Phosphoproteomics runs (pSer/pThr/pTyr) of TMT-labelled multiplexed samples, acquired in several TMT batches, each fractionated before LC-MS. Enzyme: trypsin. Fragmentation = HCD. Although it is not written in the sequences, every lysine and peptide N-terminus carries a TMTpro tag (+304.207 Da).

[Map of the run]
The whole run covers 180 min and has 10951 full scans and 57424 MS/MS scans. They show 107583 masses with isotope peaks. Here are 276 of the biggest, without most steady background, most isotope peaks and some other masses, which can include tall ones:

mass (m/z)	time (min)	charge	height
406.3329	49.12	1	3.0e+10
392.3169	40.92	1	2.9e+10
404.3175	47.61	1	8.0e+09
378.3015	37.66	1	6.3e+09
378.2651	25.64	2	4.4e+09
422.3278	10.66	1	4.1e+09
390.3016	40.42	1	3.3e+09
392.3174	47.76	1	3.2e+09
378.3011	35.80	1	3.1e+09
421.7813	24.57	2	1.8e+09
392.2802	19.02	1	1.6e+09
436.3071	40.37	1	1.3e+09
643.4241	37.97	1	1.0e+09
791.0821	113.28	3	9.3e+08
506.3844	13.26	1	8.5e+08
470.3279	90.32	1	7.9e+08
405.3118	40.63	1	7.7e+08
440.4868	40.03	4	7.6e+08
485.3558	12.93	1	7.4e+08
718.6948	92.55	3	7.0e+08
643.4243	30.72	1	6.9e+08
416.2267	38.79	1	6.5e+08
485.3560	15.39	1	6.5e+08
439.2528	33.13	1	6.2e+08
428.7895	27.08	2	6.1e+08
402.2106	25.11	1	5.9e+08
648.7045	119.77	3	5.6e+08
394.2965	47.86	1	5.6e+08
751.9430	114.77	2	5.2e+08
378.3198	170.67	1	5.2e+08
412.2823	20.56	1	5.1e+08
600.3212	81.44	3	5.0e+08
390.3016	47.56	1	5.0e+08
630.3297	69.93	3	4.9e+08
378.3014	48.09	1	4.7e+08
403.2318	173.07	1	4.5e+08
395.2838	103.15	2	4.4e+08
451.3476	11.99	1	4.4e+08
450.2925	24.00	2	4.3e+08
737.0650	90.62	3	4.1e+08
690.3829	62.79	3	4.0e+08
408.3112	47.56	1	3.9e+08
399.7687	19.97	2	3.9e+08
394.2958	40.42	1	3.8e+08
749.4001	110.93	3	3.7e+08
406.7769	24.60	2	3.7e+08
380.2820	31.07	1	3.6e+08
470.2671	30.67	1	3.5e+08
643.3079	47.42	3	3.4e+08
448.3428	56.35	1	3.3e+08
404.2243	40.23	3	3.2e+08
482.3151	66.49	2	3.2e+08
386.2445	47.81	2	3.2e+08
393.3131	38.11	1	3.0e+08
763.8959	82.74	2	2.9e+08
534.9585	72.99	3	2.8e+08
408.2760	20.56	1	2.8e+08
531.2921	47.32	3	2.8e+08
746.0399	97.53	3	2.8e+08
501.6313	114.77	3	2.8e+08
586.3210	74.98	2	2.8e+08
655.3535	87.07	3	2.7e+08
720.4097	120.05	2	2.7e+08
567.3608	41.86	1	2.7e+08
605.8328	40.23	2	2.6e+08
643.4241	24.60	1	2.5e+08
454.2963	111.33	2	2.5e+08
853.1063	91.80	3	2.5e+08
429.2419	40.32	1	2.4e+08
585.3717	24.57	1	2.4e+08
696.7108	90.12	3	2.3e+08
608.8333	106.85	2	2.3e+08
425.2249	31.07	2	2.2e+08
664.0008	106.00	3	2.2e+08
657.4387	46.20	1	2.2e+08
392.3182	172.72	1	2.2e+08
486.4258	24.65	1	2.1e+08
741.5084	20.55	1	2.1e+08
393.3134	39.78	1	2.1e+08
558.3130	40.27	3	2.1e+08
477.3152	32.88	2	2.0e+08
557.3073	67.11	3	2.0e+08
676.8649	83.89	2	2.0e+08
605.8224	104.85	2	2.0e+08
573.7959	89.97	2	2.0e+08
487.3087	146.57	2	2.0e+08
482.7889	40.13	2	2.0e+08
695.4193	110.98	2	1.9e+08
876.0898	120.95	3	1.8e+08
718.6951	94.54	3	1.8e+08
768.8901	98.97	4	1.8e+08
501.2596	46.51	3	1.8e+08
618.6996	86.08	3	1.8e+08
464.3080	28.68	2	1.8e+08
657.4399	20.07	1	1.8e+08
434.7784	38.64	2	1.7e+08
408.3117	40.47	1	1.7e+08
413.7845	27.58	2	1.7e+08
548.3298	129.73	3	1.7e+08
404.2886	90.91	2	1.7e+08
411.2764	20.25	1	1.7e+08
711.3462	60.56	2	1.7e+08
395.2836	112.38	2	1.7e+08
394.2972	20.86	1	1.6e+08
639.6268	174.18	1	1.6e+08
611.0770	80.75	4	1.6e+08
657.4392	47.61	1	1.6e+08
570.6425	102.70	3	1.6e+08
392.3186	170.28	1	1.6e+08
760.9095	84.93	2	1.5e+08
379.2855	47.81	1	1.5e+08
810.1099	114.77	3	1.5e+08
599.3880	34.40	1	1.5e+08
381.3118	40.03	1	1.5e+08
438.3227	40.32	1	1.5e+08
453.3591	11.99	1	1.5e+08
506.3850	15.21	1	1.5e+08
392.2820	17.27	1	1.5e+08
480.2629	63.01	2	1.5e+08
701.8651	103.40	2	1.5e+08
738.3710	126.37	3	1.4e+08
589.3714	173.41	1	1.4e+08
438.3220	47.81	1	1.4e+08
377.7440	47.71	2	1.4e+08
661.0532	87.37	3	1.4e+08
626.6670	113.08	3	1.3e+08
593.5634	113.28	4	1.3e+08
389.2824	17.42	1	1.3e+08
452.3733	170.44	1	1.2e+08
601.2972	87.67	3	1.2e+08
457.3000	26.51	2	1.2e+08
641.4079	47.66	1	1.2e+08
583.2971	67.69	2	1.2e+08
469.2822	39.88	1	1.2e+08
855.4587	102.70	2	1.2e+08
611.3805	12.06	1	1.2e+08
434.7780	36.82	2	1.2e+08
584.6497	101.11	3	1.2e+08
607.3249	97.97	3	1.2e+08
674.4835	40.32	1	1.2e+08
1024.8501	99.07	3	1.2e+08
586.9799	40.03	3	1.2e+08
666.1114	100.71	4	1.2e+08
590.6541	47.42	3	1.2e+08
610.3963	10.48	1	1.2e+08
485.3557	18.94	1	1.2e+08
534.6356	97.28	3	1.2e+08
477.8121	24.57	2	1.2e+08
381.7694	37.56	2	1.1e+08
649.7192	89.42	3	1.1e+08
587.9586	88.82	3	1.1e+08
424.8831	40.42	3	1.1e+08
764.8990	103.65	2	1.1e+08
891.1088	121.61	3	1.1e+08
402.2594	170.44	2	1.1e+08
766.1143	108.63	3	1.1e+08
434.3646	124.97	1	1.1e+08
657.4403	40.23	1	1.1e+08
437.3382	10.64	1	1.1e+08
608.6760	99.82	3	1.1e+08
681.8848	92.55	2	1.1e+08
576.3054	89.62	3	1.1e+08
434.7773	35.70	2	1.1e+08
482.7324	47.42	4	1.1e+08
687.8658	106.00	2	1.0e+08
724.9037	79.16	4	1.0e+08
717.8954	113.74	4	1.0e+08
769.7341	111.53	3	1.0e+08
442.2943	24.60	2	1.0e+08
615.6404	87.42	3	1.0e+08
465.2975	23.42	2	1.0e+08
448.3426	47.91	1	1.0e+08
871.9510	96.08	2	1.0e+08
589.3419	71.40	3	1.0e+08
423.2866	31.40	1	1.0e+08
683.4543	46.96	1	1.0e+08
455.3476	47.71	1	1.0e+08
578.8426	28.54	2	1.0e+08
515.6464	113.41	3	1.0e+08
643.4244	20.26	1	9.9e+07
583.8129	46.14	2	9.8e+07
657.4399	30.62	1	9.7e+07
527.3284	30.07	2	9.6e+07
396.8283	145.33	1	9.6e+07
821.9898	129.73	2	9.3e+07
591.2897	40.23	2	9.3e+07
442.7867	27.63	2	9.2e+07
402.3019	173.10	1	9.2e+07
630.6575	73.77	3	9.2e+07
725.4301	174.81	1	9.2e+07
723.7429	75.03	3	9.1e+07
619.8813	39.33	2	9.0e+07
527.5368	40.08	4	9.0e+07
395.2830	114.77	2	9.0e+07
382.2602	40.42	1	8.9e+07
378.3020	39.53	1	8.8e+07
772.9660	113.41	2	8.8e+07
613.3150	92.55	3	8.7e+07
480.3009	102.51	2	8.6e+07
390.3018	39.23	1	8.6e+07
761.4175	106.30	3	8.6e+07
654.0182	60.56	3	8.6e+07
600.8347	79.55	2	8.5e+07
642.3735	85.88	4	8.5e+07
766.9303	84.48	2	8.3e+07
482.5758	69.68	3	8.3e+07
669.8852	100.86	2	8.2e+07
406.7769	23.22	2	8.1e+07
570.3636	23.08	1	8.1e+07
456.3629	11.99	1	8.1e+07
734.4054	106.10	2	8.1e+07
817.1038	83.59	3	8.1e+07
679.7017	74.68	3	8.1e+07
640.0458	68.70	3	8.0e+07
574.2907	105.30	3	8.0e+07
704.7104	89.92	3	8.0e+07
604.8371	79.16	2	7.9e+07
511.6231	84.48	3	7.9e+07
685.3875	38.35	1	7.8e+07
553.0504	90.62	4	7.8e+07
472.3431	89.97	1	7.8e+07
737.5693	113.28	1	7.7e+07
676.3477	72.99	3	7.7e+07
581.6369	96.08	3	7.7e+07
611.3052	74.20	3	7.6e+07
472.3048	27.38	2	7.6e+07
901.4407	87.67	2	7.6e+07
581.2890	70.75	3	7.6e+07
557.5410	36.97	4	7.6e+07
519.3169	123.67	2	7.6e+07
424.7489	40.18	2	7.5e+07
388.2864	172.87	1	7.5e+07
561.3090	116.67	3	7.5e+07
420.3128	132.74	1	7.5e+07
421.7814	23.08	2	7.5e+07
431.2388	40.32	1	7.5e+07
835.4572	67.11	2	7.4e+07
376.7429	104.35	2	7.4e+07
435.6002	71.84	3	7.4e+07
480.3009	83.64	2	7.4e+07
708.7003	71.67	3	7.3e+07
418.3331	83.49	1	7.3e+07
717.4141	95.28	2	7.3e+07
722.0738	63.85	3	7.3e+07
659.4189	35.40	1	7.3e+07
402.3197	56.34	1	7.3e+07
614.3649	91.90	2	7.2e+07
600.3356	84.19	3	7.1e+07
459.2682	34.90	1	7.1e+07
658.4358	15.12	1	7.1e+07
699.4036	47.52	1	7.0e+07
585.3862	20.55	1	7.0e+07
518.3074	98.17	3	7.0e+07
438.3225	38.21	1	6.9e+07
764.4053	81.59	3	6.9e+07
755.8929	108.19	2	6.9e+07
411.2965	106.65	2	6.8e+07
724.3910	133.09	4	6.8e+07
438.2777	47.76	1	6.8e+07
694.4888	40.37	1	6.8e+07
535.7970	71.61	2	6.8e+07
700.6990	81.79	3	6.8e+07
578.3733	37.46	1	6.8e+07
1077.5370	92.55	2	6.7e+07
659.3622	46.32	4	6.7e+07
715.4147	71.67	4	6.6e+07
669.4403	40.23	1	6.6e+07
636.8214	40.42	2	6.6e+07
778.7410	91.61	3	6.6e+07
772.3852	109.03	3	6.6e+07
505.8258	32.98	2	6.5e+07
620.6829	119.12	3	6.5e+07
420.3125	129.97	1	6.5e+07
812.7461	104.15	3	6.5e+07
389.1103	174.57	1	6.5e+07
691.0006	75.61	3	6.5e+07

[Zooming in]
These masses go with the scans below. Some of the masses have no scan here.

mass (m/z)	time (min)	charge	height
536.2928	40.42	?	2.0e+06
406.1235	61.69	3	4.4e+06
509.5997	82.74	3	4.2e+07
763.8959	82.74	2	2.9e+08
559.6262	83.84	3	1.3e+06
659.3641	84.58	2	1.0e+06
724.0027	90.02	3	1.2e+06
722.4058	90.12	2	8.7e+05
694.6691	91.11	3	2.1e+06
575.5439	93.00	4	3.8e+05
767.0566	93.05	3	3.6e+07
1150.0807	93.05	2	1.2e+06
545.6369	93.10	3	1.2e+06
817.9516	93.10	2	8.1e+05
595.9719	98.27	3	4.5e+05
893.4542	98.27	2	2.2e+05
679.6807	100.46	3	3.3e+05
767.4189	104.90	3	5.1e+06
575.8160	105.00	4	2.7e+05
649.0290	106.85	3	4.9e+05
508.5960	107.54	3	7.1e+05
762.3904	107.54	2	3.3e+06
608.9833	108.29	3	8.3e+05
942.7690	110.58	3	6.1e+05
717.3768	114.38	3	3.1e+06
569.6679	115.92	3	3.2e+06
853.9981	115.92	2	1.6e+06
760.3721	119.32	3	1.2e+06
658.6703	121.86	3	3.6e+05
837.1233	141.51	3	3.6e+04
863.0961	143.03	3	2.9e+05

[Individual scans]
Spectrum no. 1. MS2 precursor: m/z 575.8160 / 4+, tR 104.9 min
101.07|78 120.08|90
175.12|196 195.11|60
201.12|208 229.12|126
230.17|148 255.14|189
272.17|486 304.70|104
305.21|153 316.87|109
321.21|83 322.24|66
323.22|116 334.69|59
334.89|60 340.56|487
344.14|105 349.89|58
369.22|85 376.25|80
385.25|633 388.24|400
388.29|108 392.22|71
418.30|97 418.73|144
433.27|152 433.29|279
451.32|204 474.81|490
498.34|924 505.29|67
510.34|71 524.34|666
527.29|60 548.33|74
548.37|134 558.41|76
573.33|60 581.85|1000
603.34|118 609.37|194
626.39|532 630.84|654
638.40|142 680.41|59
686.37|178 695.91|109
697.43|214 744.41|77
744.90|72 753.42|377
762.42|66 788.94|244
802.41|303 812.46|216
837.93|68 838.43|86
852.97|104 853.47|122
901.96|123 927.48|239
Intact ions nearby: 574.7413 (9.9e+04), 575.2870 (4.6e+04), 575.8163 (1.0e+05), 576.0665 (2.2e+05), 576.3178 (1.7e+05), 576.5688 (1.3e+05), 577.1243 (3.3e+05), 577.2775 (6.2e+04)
Peak identities: 175.12: y1, 272.17: y2, 385.25: y3, 498.34: y4, 626.39: y5, 697.43: y6, 812.46: y7, 927.48: y8, 433.27: b1, 433.29: b2++, 573.33: b4++, 630.84: b5++, 744.90: b7++, 802.41: b8++, 837.93: b9++, 901.96: b10++, 255.14: y2-NH3, 609.37: y5-NH3, 680.41: y6-NH3, 474.81: b3-H3PO4++, 524.34: b4-H3PO4++, 581.85: b5-H3PO4++, 638.40: b6-H3PO4++, 695.91: b7-H3PO4++, 753.42: b8-H3PO4++, 788.94: b9-H3PO4++, 852.97: b10-H3PO4++, 201.12: int DI-CO, 229.12: int DI, 344.14: int DID, 101.07: imm. Q, 305.21: whole tag, 838.43: b9++ M+1, 853.47: b10-H3PO4++ M+1
Match: QKT[Phospho]VDIDDAQILPR (very strong)

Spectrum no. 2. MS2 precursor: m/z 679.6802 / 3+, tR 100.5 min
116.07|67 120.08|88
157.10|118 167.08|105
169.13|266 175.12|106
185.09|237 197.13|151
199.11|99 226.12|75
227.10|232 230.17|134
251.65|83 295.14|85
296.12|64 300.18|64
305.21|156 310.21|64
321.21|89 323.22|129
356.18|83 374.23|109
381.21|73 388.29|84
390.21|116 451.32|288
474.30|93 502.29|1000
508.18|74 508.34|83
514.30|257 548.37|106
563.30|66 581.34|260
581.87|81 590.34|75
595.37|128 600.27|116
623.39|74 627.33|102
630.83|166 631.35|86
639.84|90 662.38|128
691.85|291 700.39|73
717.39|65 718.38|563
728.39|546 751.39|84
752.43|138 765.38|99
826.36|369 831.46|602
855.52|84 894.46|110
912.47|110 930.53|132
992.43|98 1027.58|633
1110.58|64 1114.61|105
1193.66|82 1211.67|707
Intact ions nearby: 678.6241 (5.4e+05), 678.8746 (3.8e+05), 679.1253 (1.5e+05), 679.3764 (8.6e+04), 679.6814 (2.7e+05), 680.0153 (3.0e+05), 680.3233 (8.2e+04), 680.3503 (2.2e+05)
Peak identities: 175.12: y1, 390.21: y3, 631.35: y5, 718.38: y6, 831.46: y7, 930.53: y8, 1027.58: y9, 514.30: y9++, 1114.61: y10, 1211.67: y11, 600.27: b2, 826.36: b4, 1193.66: y11-H2O, 502.29: b2-H3PO4, 728.39: b4-H3PO4, 912.47: b6-H3PO4, 992.43: b6-H2O, 157.10: int PS-CO, 167.08: int PS-H2O, 169.13: int PV-CO, 185.09: int PS, 197.13: int PV, 199.11: int PE-CO, 226.12: int QP, 227.10: int PE, 310.21: int PVL, 381.21: int PSPV, 305.21: whole tag
Match: S[Phospho]QPEPSPVLSQLSQR (very strong)

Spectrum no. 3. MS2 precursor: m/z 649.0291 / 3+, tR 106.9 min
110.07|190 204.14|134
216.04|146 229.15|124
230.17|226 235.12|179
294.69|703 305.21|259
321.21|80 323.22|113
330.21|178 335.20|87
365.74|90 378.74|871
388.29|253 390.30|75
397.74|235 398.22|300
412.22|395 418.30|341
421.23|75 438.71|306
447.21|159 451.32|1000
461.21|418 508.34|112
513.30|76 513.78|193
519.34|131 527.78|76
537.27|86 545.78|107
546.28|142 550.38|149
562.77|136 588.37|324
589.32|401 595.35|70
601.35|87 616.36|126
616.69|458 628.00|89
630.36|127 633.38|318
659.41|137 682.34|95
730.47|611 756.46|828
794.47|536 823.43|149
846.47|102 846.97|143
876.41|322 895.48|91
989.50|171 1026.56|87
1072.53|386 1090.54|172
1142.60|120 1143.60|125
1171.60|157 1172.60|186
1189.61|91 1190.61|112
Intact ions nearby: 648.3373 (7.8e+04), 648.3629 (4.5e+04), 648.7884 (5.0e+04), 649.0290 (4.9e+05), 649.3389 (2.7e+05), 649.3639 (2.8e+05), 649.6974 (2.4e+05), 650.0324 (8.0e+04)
Peak identities: 451.32: y1, 588.37: y2, 294.69: y2++, 659.41: y3, 330.21: y3++, 756.46: y4, 378.74: y4++, 418.30: b1, 519.34: b2, 633.38: b3, 876.41: b4, 989.50: b5, 1090.54: b6, 1189.61: b7, 616.36: b3-NH3, 1072.53: b6-H2O, 1171.60: b7-H2O, 390.30: a1, 110.07: imm. H, 216.04: imm. Y(ph), 305.21: whole tag, 1172.60: b7-H2O M+1, 1190.61: b7 M+1
Match: ITNY[Phospho]LTVPAHK (very strong)

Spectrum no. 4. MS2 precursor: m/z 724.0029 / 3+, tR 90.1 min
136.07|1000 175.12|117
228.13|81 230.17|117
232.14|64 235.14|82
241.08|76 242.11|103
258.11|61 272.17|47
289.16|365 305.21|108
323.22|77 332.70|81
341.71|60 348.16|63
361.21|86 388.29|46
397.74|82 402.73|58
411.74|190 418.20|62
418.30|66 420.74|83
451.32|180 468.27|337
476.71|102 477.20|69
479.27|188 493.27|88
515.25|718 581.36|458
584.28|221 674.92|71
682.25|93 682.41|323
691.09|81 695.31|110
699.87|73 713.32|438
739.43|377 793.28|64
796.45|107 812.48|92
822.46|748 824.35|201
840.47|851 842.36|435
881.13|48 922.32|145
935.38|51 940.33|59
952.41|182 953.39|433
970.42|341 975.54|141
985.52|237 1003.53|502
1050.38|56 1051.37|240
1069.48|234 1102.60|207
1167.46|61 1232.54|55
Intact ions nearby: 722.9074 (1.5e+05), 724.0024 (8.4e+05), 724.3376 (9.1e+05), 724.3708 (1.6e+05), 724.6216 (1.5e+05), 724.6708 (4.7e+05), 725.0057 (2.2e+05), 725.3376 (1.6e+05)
Peak identities: 175.12: y1, 232.14: y2, 289.16: y3, 418.20: y4, 515.25: y5, 682.25: y6, 940.33: y8, 1167.46: y10, 468.27: b1, 581.36: b2, 682.41: b3, 739.43: b4, 840.47: b5, 1003.53: b6, 1102.60: b7, 584.28: y6-H3PO4, 713.32: y7-H3PO4, 793.28: y7-H2O, 842.36: y8-H3PO4, 922.32: y8-H2O, 970.42: y9-H3PO4, 1050.38: y9-H2O, 1051.37: y9-NH3, 1069.48: y10-H3PO4, 1232.54: y11-H3PO4, 822.46: b5-H2O, 985.52: b6-H2O, 812.48: a5, 975.54: a6, 228.13: int VQ, 258.11: int QE, 136.07: imm. Y, 305.21: whole tag
Match: YLTGTYVQEES[Phospho]PEGGR (very strong)

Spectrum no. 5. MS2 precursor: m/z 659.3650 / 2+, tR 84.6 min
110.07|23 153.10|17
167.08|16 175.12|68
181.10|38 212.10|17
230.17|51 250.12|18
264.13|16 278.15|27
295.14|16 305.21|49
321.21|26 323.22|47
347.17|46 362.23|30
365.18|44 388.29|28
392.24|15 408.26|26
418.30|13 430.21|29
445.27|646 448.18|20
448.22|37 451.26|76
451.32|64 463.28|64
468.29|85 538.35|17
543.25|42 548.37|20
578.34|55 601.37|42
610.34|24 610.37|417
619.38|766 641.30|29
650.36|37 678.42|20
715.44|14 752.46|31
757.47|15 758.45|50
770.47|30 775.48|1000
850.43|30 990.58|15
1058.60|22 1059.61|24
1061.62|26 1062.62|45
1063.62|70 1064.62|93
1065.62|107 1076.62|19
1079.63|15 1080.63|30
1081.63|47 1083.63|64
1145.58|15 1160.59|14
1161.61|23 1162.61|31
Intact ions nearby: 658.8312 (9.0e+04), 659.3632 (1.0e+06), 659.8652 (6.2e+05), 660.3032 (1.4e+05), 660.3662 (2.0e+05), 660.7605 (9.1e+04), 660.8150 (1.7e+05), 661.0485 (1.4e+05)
Peak identities: 175.12: y1, 468.29: y4, 678.42: y6, 775.48: y7, 362.23: b1, 543.25: b2, 850.43: b5, 451.26: y4-NH3, 758.45: y7-NH3, 445.27: b2-H3PO4, 752.46: b5-H3PO4, 610.37: parent-H3PO4++, 650.36: parent-H2O++, 601.37: int PPLPPV, 305.21: whole tag
Match: GT[Phospho]PPLPPVR (very strong)

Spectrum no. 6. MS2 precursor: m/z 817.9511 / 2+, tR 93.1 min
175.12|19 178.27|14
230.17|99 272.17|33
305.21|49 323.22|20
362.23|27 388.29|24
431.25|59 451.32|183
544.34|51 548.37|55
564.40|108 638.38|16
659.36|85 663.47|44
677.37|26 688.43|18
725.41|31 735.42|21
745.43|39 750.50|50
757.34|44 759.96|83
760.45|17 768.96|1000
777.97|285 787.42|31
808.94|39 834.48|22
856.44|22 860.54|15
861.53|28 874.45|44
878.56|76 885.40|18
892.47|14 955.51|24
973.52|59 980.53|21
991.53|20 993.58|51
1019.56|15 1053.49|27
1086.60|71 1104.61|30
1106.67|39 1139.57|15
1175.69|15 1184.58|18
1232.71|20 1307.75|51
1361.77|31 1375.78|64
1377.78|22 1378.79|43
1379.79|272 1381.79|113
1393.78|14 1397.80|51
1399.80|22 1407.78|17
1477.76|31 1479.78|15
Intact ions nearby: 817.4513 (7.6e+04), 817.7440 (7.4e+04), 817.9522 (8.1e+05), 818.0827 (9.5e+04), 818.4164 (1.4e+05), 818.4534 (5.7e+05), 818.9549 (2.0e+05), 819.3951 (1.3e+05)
Peak identities: 451.32: y1, 564.40: y2, 663.47: y3, 750.50: y4, 878.56: y5, 993.58: y6, 1106.67: y7, 362.23: b1, 757.34: b4, 885.40: b5, 1184.58: b8, 860.54: y5-H2O, 861.53: y5-NH3, 1175.69: y8-H3PO4, 431.25: b2-H3PO4, 544.34: b3-H3PO4, 659.36: b4-H3PO4, 787.42: b5-H3PO4, 874.45: b6-H3PO4, 973.52: b7-H3PO4, 1053.49: b7-H2O, 1086.60: b8-H3PO4, 768.96: parent-H3PO4++, 808.94: parent-H2O++, 305.21: whole tag
Match: GS[Phospho]IDQSVLK (very strong)

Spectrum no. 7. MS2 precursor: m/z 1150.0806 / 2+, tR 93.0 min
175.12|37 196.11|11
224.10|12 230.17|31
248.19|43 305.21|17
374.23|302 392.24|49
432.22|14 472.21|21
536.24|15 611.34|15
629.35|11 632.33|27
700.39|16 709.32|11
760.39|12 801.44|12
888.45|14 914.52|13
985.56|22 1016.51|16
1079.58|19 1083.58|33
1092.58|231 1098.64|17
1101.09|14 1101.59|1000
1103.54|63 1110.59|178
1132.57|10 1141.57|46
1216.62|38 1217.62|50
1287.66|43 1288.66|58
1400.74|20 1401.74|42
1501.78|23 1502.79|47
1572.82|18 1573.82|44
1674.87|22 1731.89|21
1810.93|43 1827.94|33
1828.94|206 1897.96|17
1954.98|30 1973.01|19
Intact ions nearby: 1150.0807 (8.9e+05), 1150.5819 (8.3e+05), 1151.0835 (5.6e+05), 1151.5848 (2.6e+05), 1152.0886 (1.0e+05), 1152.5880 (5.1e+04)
Peak identities: 175.12: y1, 432.22: y3, 632.33: y5, 760.39: y6, 888.45: y7, 1016.51: y8, 1103.54: y9, 1216.62: y10, 1287.66: y11, 1400.74: y12, 1501.78: y13, 1572.82: y14, 1827.94: y17, 472.21: b1, 629.35: b4-H3PO4, 709.32: b4-H2O, 700.39: b5-H3PO4, 801.44: b6-H3PO4, 914.52: b7-H3PO4, 985.56: b8-H3PO4, 1098.64: b9-H3PO4, 1101.09: parent-H3PO4++, 1141.57: parent-NH3++, 305.21: whole tag, 1217.62: y10 M+1, 1288.66: y11 M+1
Match: S[Phospho]PGTATLALSQQQSLQER (very strong)

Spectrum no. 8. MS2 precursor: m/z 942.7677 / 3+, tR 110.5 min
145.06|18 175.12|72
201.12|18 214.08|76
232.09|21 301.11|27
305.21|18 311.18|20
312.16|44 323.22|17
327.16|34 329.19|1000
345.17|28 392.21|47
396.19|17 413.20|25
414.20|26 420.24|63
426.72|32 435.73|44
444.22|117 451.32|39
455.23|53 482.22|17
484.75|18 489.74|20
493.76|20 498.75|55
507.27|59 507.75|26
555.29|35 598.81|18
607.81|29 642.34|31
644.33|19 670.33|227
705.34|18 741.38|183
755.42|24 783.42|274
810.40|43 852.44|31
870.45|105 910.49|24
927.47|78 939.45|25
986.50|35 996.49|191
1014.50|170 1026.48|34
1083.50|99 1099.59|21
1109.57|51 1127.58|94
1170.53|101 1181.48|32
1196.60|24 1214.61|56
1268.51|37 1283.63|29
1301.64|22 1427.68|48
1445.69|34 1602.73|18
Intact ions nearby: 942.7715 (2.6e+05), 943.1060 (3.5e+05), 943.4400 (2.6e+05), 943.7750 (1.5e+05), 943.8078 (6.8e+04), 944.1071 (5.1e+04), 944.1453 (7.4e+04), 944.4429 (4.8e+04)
Peak identities: 175.12: y1, 329.19: y3, 444.22: y4, 644.33: y6, 741.38: y7, 1181.48: y11, 1268.51: y12, 420.24: b1, 507.27: b2, 670.33: b3, 783.42: b4, 870.45: b5, 927.47: b6, 1014.50: b7, 1127.58: b8, 1214.61: b9, 1301.64: b10, 1445.69: b12, 311.18: y3-H2O, 312.16: y3-NH3, 810.40: y8-H3PO4, 939.45: y9-H3PO4, 1026.48: y10-H3PO4, 1083.50: y11-H3PO4, 1170.53: y12-H3PO4, 852.44: b5-H2O, 996.49: b7-H2O, 1109.57: b8-H2O, 1196.60: b9-H2O, 1283.63: b10-H2O, 1427.68: b12-H2O, 642.34: a3, 755.42: a4, 986.50: a7, 1099.59: a8, 145.06: int SG, 201.12: int LS, 214.08: int SGS-H2O, 232.09: int SGS, 345.17: int LSGS, 413.20: int PSLD, 305.21: whole tag
Match: DSYLSGSLSSGSLSGSES[Phospho]PSLDPGR (very strong)

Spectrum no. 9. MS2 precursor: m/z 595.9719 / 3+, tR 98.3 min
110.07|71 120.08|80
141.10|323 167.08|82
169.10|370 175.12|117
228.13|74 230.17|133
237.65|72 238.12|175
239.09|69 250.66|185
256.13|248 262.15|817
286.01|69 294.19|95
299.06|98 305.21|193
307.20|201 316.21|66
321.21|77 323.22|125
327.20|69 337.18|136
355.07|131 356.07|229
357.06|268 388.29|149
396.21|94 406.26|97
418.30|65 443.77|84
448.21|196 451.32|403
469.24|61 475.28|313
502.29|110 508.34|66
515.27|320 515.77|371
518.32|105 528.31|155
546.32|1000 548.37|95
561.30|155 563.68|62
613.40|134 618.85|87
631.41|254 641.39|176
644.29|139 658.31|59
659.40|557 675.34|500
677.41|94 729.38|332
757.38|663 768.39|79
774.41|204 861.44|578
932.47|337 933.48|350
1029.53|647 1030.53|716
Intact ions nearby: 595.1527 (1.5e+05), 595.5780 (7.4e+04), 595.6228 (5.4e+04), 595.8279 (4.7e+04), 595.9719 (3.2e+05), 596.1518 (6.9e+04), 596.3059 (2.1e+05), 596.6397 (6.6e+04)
Peak identities: 175.12: y1, 262.15: y2, 448.21: y4, 561.30: y5, 675.34: y6, 774.41: y7, 861.44: y8, 932.47: y9, 1029.53: y10, 515.27: y10++, 406.26: b1, 644.29: b3, 757.38: b4, 658.31: y6-NH3, 475.28: b2-H3PO4, 546.32: b3-H3PO4, 659.40: b4-H3PO4, 729.38: a4, 141.10: int PA-CO, 169.10: int PA, 228.13: int NL, 238.12: int PAS-H2O, 256.13: int PAS, 327.20: int VNL, 469.24: int PASVN, 305.21: whole tag, 515.77: y10++ M+1, 933.48: y9 M+1, 1030.53: y10 M+1
Match: TS[Phospho]AIPASVNLADSR (very strong)

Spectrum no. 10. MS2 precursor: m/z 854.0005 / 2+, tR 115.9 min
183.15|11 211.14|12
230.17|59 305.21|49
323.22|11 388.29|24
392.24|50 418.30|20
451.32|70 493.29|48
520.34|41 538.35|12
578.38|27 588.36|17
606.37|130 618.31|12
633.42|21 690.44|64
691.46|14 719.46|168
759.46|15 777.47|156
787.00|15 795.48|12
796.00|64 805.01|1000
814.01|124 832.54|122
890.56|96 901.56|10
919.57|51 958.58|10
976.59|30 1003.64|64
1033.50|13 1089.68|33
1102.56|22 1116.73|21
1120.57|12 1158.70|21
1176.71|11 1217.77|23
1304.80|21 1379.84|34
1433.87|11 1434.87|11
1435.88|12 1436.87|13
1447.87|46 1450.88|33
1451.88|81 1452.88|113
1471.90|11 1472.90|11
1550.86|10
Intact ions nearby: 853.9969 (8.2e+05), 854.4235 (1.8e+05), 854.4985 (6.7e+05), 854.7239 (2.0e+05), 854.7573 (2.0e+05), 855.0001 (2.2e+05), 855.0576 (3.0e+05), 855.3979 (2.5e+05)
Peak identities: 451.32: y1, 618.31: y2, 392.24: b1, 493.29: b2, 606.37: b3, 719.46: b4, 832.54: b5, 919.57: b6, 976.59: b7, 1089.68: b8, 520.34: y2-H3PO4, 633.42: y3-H3PO4, 690.44: y4-H3PO4, 777.47: y5-H3PO4, 890.56: y6-H3PO4, 1003.64: y7-H3PO4, 1116.73: y8-H3PO4, 1217.77: y9-H3PO4, 588.36: b3-H2O, 901.56: b6-H2O, 958.58: b7-H2O, 1158.70: b9-H3PO4, 578.38: a3, 691.46: a4, 805.01: parent-H3PO4++, 305.21: whole tag
Match: STIIISGIS[Phospho]K (very strong)

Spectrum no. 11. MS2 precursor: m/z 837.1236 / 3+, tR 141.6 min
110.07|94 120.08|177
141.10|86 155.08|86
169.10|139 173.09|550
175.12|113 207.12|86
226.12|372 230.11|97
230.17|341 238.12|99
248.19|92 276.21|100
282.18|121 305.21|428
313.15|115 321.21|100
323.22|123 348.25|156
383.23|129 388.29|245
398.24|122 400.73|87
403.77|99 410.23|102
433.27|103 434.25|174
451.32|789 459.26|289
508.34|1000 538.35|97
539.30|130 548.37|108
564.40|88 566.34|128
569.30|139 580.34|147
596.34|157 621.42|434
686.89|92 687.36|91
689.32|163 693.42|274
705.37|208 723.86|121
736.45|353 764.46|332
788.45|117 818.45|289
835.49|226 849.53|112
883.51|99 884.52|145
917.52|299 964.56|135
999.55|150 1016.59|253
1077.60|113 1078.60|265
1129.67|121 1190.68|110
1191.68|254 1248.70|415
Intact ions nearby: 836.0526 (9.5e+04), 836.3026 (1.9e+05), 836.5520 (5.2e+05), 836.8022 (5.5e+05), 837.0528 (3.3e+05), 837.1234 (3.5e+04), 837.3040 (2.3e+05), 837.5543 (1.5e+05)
Peak identities: 173.09: y2, 230.11: y3, 689.32: y7, 434.25: b1, 705.37: b4, 818.45: b5, 917.52: b6, 1016.59: b7, 1129.67: b8, 155.08: y2-H2O, 687.36: b4-H2O, 120.08: imm. F, 305.21: whole tag
Match: EPSSLVVINQPAPIAPQFSGPG (strong)

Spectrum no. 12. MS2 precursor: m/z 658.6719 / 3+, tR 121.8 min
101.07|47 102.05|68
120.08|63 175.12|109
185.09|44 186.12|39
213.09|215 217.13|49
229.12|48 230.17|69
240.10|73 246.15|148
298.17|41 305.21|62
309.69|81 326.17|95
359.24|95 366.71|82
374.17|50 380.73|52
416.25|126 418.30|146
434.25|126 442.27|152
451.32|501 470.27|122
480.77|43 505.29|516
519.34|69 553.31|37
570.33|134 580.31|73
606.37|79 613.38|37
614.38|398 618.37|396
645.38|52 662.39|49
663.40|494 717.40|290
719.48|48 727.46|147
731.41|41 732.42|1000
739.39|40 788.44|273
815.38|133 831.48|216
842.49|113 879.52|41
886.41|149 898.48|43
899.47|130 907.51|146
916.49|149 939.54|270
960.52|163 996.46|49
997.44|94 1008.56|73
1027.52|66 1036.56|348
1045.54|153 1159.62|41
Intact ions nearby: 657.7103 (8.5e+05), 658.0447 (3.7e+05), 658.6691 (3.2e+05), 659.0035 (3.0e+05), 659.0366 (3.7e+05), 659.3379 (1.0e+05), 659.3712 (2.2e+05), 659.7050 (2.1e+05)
Peak identities: 175.12: y1, 246.15: y2, 359.24: y3, 815.38: y6, 886.41: y7, 434.25: b1, 505.29: b2, 618.37: b3, 732.42: b4, 831.48: b5, 960.52: b6, 1159.62: b8, 442.27: y4-H3PO4, 570.33: y5-H3PO4, 717.40: y6-H3PO4, 788.44: y7-H3PO4, 916.49: y8-H3PO4, 996.46: y8-H2O, 997.44: y8-NH3, 1045.54: y9-H3PO4, 229.12: int VE, 101.07: imm. Q, 102.05: imm. E, 120.08: imm. F, 305.21: whole tag
Match: EAINVEQAFQT[Phospho]IAR (very strong)

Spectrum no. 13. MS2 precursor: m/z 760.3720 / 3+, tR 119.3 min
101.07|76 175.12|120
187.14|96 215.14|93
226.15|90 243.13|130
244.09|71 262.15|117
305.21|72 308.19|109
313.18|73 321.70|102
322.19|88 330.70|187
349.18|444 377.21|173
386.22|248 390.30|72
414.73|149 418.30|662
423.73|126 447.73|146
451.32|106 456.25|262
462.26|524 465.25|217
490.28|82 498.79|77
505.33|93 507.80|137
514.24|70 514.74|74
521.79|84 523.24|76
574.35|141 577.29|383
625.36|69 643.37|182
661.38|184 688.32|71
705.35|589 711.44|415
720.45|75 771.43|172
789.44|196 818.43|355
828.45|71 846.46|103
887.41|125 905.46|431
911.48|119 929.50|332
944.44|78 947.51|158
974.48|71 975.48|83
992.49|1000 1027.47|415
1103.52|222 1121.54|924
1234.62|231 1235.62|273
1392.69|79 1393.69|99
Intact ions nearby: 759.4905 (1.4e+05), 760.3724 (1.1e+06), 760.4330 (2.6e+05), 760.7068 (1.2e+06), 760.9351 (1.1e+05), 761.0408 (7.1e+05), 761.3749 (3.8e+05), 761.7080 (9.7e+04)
Peak identities: 175.12: y1, 262.15: y2, 349.18: y3, 462.26: y4, 577.29: y5, 705.35: y6, 818.43: y7, 905.46: y8, 992.49: y9, 1121.54: y10, 1234.62: y11, 1392.69: y13, 418.30: b1, 505.33: b2, 887.41: b5, 944.44: b6, 688.32: y6-NH3, 974.48: y9-H2O, 1103.52: y10-H2O, 574.35: b3-H3PO4, 661.38: b4-H3PO4, 789.44: b5-H3PO4, 846.46: b6-H3PO4, 947.51: b7-H3PO4, 1027.47: b7-H2O, 390.30: a1, 187.14: int TI-CO, 215.14: int TI, 243.13: int IE, 244.09: int QD, 101.07: imm. Q, 305.21: whole tag, 975.48: y9-H2O M+1, 1235.62: y11 M+1, 1393.69: y13 M+1
Match: LSS[Phospho]SQGTIESSLQDISSR (moderate); or LSSS[Phospho]QGTIESSLQDISSR (very weak)

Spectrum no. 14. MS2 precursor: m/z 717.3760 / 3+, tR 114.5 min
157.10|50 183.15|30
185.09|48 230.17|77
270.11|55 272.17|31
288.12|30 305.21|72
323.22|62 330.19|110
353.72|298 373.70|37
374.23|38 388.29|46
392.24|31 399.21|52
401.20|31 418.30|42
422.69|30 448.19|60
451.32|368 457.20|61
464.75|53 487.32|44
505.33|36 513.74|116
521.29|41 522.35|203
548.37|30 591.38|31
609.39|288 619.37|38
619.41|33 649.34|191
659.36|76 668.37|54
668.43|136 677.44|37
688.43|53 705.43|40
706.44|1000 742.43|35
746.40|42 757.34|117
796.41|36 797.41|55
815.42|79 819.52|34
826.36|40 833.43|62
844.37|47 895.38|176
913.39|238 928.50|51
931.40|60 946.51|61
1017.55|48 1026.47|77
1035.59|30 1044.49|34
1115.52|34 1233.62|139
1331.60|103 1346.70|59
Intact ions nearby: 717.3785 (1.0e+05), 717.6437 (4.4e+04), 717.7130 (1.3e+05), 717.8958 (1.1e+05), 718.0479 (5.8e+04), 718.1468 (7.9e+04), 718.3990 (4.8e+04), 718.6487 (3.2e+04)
Peak identities: 451.32: y1, 522.35: y2, 609.39: y3, 706.44: y4, 353.72: y4++, 819.52: y5, 1035.59: y7, 757.34: b4, 844.37: b5, 931.40: b6, 1044.49: b7, 1115.52: b8, 1331.60: b10, 505.33: y2-NH3, 591.38: y3-H2O, 688.43: y4-H2O, 487.32: b2-H3PO4, 659.36: b4-H3PO4, 746.40: b5-H3PO4, 826.36: b5-H2O, 833.43: b6-H3PO4, 913.39: b6-H2O, 946.51: b7-H3PO4, 1026.47: b7-H2O, 1017.55: b8-H3PO4, 1233.62: b10-H3PO4, 1346.70: b11-H3PO4, 157.10: int PS-CO, 185.09: int PS, 270.11: int ATD-H2O, 288.12: int ATD, 401.20: int LATD, 305.21: whole tag
Match: S[Phospho]LGDSSLATDLPSAK (weak)

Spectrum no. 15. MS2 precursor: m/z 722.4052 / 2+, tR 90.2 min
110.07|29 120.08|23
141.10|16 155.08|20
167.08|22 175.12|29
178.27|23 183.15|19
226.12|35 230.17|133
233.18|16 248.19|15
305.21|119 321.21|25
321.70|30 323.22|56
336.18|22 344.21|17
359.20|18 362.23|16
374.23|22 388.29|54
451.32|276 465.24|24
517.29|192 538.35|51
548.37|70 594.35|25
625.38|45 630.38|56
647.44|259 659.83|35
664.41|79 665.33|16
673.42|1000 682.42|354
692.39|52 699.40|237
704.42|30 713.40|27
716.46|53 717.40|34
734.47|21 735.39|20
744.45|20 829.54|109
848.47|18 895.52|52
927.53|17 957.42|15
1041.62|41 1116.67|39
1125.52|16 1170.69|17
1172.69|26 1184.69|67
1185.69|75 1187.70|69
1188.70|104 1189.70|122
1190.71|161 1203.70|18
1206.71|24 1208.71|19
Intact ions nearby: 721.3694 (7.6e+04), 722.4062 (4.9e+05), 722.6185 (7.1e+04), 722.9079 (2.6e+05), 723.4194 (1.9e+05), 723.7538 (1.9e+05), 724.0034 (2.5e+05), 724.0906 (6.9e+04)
Peak identities: nothing assigned
Match: no confident match

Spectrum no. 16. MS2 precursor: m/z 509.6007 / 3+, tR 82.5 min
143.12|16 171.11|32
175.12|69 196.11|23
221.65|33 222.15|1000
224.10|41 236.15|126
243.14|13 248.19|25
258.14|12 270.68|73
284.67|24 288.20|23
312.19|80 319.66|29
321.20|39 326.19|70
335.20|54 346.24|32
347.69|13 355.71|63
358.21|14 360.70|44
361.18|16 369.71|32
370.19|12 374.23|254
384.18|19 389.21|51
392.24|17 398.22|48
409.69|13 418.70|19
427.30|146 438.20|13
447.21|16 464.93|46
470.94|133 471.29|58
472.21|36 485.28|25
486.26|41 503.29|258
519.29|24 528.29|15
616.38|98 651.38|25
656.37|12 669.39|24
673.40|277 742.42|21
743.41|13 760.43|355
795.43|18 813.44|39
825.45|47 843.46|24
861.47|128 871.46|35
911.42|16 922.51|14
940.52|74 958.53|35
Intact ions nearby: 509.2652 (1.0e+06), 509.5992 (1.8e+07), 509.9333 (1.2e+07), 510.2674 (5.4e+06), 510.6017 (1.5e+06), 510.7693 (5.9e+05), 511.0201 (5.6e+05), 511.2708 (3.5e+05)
Peak identities: 175.12: y1, 288.20: y2, 503.29: y4, 616.38: y5, 673.40: y6, 760.43: y7, 861.47: y8, 958.53: y9, 528.29: y10++, 472.21: b1, 911.42: b6, 358.21: y3-NH3, 485.28: y4-H2O, 486.26: y4-NH3, 243.14: y4-H2O++, 656.37: y6-NH3, 742.42: y7-H2O, 743.41: y7-NH3, 843.46: y8-H2O, 940.52: y9-H2O, 519.29: y10-H2O++, 471.29: b2-H3PO4, 669.39: b4-H3PO4, 813.44: b6-H3PO4, 258.14: int SGL
Match: S[Phospho]PPTSGLQSLR (very strong)

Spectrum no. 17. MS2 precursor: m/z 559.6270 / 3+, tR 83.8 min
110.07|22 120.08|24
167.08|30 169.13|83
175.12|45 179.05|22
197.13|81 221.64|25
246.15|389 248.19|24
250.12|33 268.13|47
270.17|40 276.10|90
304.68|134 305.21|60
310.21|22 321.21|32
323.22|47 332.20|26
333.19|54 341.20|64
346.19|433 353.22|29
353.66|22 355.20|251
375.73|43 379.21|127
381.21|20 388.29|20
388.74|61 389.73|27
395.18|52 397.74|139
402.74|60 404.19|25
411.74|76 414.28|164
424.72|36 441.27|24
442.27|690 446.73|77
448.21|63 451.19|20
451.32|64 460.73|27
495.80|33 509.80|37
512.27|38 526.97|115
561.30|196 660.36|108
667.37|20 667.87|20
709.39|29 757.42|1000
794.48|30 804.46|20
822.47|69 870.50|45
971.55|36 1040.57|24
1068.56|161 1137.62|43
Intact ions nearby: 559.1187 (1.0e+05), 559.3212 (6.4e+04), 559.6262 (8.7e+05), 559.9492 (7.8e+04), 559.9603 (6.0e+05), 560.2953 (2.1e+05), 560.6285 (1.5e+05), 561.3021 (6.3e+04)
Peak identities: 175.12: y1, 246.15: y2, 448.21: y4, 561.30: y5, 660.36: y6, 757.42: y7, 379.21: y7++, 870.50: y8, 971.55: y9, 442.27: b1, 221.64: b1++, 270.17: b2++, 353.66: b3++, 404.19: b4++, 460.73: b5++, 1040.57: y10-H3PO4, 1137.62: y11-H3PO4, 304.68: b3-H3PO4++, 709.39: b4-H3PO4, 355.20: b4-H3PO4++, 395.18: b4-H2O++, 822.47: b5-H3PO4, 411.74: b5-H3PO4++, 509.80: b7-H3PO4++, 667.37: b10-H3PO4++, 414.28: a1, 526.97: parent-H3PO4+++, 169.13: int PV-CO, 197.13: int PV, 310.21: int LPV, 512.27: int PVISD, 110.07: imm. H, 305.21: whole tag, 667.87: b10-H3PO4++ M+1
Match: HPS[Phospho]TLPVISDAR (very strong)

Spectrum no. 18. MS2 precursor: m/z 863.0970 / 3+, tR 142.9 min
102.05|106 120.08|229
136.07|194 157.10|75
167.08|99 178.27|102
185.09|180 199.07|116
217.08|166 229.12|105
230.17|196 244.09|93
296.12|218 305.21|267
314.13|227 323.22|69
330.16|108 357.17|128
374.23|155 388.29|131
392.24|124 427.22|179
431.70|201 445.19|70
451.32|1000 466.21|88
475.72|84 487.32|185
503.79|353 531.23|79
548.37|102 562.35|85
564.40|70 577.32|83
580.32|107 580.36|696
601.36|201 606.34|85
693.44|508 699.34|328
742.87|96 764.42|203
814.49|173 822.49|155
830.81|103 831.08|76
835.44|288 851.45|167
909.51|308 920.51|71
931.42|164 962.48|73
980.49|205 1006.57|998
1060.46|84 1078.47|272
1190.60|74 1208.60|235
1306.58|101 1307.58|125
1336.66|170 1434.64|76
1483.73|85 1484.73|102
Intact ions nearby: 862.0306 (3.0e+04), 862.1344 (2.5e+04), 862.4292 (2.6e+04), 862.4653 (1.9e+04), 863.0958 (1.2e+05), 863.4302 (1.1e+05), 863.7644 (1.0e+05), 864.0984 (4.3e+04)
Peak identities: 451.32: y1, 580.36: y2, 693.44: y3, 822.49: y4, 909.51: y5, 1006.57: y6, 503.79: y6++, 577.32: y7++, 699.34: b3, 1078.47: b6, 1306.58: b8, 1434.64: b9, 562.35: y2-H2O, 487.32: b2-H3PO4, 601.36: b3-H3PO4, 764.42: b4-H3PO4, 851.45: b5-H3PO4, 931.42: b5-H2O, 980.49: b6-H3PO4, 1060.46: b6-H2O, 1208.60: b8-H3PO4, 1336.66: b9-H3PO4, 1483.73: b10-H3PO4, 157.10: int PS-CO, 167.08: int PS-H2O, 185.09: int PS, 199.07: int SE-H2O, 217.08: int SE, 229.12: int LD, 244.09: int DQ, 296.12: int PSE-H2O, 314.13: int PSE, 330.16: int SEL, 357.17: int LDQ, 427.22: int PSEL, 445.19: int SELD, 102.05: imm. E, 120.08: imm. F, 136.07: imm. Y, 305.21: whole tag, 1307.58: b8 M+1, 1484.73: b10-H3PO4 M+1
Match: S[Phospho]INYSELDQFPSELEK (strong)

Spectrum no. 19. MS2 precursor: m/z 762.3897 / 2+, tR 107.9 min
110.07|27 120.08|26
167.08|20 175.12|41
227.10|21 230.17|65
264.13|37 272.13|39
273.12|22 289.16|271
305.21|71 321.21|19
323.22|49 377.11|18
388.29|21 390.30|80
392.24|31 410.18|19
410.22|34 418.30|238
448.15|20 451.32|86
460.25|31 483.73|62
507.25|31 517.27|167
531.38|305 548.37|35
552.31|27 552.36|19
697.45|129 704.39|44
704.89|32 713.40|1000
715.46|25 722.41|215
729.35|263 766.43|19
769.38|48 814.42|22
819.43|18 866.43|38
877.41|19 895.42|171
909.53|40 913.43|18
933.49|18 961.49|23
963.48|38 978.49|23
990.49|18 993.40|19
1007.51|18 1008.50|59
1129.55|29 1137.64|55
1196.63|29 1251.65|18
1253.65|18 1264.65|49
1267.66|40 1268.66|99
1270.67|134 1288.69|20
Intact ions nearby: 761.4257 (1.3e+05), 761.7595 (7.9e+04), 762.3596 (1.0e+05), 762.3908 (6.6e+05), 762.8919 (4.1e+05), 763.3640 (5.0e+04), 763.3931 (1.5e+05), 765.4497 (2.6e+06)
Peak identities: 175.12: y1, 289.16: y2, 517.27: y4, 729.35: y6, 993.40: y8, 418.30: b1, 531.38: b2, 1007.51: b6, 272.13: y2-NH3, 895.42: y8-H3PO4, 1008.50: y9-H3PO4, 697.45: b4-H3PO4, 909.53: b6-H3PO4, 1137.64: b8-H3PO4, 390.30: a1, 713.40: parent-H3PO4++, 305.21: whole tag
Match: ILPS[Phospho]PDLDNR (very strong)

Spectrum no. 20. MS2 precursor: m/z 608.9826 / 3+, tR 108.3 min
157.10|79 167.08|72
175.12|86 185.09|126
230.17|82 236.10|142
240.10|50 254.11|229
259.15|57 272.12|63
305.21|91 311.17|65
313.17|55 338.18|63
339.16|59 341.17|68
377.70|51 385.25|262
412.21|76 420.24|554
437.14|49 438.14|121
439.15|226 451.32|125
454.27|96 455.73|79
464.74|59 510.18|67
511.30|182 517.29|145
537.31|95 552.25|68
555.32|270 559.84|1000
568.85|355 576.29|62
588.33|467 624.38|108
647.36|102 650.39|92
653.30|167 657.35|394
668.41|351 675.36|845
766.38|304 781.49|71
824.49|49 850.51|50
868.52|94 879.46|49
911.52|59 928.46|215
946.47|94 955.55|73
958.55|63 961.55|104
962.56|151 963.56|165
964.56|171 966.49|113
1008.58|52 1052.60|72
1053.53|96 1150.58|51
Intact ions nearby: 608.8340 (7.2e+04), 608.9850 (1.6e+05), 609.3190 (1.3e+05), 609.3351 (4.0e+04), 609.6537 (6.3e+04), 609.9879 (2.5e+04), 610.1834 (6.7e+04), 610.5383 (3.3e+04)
Peak identities: 175.12: y1, 385.25: y3, 552.25: y4, 653.30: y5, 766.38: y6, 879.46: y7, 966.49: y8, 1053.53: y9, 1150.58: y10, 420.24: b1, 517.29: b2, 588.33: b3, 675.36: b4, 946.47: b7, 454.27: y4-H3PO4, 555.32: y5-H3PO4, 668.41: y6-H3PO4, 781.49: y7-H3PO4, 868.52: y8-H3PO4, 955.55: y9-H3PO4, 1052.60: y10-H3PO4, 657.35: b4-H2O, 928.46: b7-H2O, 647.36: a4, 157.10: int SP-CO, 167.08: int SP-H2O, 185.09: int SP, 254.11: int SPS-H2O, 272.12: int SPS, 305.21: whole tag
Match: DPASPSSIITS[Phospho]PLR (very strong)

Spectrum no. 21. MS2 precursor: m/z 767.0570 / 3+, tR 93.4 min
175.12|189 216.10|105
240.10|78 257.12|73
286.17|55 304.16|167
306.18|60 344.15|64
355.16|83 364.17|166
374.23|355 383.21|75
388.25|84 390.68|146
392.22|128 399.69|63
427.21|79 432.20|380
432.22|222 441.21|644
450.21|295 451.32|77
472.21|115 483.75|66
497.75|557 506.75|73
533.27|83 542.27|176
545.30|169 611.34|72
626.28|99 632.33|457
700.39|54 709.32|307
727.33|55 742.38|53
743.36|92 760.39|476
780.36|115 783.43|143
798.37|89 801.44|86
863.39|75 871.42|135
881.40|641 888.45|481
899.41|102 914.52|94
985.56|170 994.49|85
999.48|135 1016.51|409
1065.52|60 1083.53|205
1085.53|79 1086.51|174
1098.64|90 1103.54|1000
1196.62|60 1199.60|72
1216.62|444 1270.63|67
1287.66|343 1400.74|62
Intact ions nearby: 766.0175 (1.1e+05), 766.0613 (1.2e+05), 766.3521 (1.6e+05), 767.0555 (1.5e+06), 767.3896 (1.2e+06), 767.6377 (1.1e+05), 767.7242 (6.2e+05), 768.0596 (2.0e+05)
Same neutral mass as scan 7, in a different charge state and at about the same time. Recurring here: scan 7's y5, y6, y7, y8, y9, y10, y11 and y12.
Peak identities: 175.12: y1, 304.16: y2, 432.22: y3, 545.30: y4, 632.33: y5, 760.39: y6, 888.45: y7, 1016.51: y8, 1103.54: y9, 1216.62: y10, 1287.66: y11, 1400.74: y12, 472.21: b1, 626.28: b3, 727.33: b4, 798.37: b5, 899.41: b6, 1083.53: b8, 1196.62: b9, 742.38: y6-H2O, 743.36: y6-NH3, 871.42: y7-NH3, 999.48: y8-NH3, 1085.53: y9-H2O, 1086.51: y9-NH3, 1199.60: y10-NH3, 1270.63: y11-NH3, 709.32: b4-H2O, 700.39: b5-H3PO4, 780.36: b5-H2O, 801.44: b6-H3PO4, 881.40: b6-H2O, 914.52: b7-H3PO4, 994.49: b7-H2O, 985.56: b8-H3PO4, 1065.52: b8-H2O, 1098.64: b9-H3PO4, 216.10: int SQ, 257.12: int QQ, 286.17: int ATL, 344.15: int SQQ
Match: S[Phospho]PGTATLALSQQQSLQER (very strong)

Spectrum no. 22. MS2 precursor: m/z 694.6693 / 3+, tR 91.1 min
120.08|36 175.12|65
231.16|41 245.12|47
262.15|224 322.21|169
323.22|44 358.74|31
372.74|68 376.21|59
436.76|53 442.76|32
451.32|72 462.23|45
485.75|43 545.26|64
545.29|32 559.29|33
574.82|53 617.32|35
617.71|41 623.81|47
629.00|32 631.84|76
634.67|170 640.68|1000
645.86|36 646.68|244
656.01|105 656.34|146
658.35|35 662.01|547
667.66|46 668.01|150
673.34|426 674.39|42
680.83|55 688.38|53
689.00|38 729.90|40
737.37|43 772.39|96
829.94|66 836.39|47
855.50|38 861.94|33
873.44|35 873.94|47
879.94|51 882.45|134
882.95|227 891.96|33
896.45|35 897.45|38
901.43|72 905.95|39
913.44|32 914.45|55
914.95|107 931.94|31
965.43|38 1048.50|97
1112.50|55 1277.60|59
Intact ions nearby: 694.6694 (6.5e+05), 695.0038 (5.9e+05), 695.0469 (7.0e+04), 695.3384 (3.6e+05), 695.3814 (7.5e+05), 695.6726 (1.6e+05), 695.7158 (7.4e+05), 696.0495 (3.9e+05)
Peak identities: 175.12: y1, 262.15: y2, 462.23: y4, 836.39: y7, 965.43: y8, 1112.50: y9, 231.16: b1++, 485.75: b5++, 559.29: b6++, 623.81: b7++, 680.83: b8++, 737.37: b9++, 245.12: y2-NH3, 545.26: y5-CH4SO, 658.35: y6-CH4SO, 772.39: y7-CH4SO, 901.43: y8-CH4SO, 1048.50: y9-CH4SO, 1277.60: y11-CH4SO, 322.21: b3-H3PO4++, 372.74: b4-H3PO4++, 436.76: b5-H3PO4++, 574.82: b7-H3PO4++, 631.84: b8-H3PO4++, 688.38: b9-H3PO4++, 861.94: b12-H3PO4++, 662.01: parent-H3PO4+++, 673.34: parent-CH4SO+++, 689.00: parent-NH3+++, 120.08: imm. F
Match: RLS[Phospho]TQFENLM[Oxidation]AESR (strong)

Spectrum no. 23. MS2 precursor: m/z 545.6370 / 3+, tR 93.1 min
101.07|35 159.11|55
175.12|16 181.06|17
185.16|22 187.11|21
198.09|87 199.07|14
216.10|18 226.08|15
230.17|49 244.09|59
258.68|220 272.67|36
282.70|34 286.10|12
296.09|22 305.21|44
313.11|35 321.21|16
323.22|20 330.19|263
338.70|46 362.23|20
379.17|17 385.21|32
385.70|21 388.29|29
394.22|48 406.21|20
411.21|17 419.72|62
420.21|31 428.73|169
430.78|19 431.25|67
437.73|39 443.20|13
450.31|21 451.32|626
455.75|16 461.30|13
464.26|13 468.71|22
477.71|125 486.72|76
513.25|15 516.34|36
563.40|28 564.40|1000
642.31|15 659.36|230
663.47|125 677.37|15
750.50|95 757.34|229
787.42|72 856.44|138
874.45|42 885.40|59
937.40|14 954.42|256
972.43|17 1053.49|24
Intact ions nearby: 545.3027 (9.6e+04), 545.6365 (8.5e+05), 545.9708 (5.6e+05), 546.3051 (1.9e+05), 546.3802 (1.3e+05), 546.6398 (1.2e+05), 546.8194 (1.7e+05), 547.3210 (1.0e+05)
Same neutral mass as scan 6, in a different charge state and at about the same time. Recurring here: scan 6's b1, b4, b5, y1, y2, y3 and y4.
Peak identities: 451.32: y1, 564.40: y2, 282.70: y2++, 663.47: y3, 750.50: y4, 362.23: b1, 642.31: b3, 757.34: b4, 885.40: b5, 972.43: b6, 430.78: y5-H2O++, 431.25: b2-H3PO4, 659.36: b4-H3PO4, 787.42: b5-H3PO4, 874.45: b6-H3PO4, 954.42: b6-H2O, 1053.49: b7-H2O, 159.11: int SV-CO, 187.11: int SV, 198.09: int QS-H2O, 216.10: int QS, 244.09: int DQ, 101.07: imm. Q, 305.21: whole tag
Match: GS[Phospho]IDQSVLK (very strong)

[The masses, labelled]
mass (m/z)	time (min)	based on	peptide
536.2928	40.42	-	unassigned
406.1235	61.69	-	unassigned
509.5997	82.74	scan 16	S[Phospho]PPTSGLQSLR
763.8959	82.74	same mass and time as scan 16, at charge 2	S[Phospho]PPTSGLQSLR
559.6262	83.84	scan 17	HPS[Phospho]TLPVISDAR
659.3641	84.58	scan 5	GT[Phospho]PPLPPVR
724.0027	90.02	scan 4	YLTGTYVQEES[Phospho]PEGGR
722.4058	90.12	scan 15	unassigned
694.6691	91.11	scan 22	RLS[Phospho]TQFENLM[Oxidation]AESR
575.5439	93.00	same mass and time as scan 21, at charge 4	S[Phospho]PGTATLALSQQQSLQER
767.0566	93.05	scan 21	S[Phospho]PGTATLALSQQQSLQER
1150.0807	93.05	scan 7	S[Phospho]PGTATLALSQQQSLQER
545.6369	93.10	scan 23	GS[Phospho]IDQSVLK
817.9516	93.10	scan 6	GS[Phospho]IDQSVLK
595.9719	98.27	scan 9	TS[Phospho]AIPASVNLADSR
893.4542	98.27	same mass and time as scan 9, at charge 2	TS[Phospho]AIPASVNLADSR
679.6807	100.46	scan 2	S[Phospho]QPEPSPVLSQLSQR
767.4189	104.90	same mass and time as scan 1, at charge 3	QKT[Phospho]VDIDDAQILPR
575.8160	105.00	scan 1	QKT[Phospho]VDIDDAQILPR
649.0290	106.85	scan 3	ITNY[Phospho]LTVPAHK
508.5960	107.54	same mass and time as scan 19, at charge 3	ILPS[Phospho]PDLDNR
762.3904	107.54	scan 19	ILPS[Phospho]PDLDNR
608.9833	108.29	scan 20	DPASPSSIITS[Phospho]PLR
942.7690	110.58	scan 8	DSYLSGSLSSGSLSGSES[Phospho]PSLDPGR
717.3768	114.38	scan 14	S[Phospho]LGDSSLATDLPSAK (uncertain)
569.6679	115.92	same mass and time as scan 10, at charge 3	STIIISGIS[Phospho]K
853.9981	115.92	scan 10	STIIISGIS[Phospho]K
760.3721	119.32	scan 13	LSS[Phospho]SQGTIESSLQDISSR (site uncertain)
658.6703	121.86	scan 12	EAINVEQAFQT[Phospho]IAR
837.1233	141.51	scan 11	EPSSLVVINQPAPIAPQFSGPG
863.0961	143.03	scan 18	S[Phospho]INYSELDQFPSELEK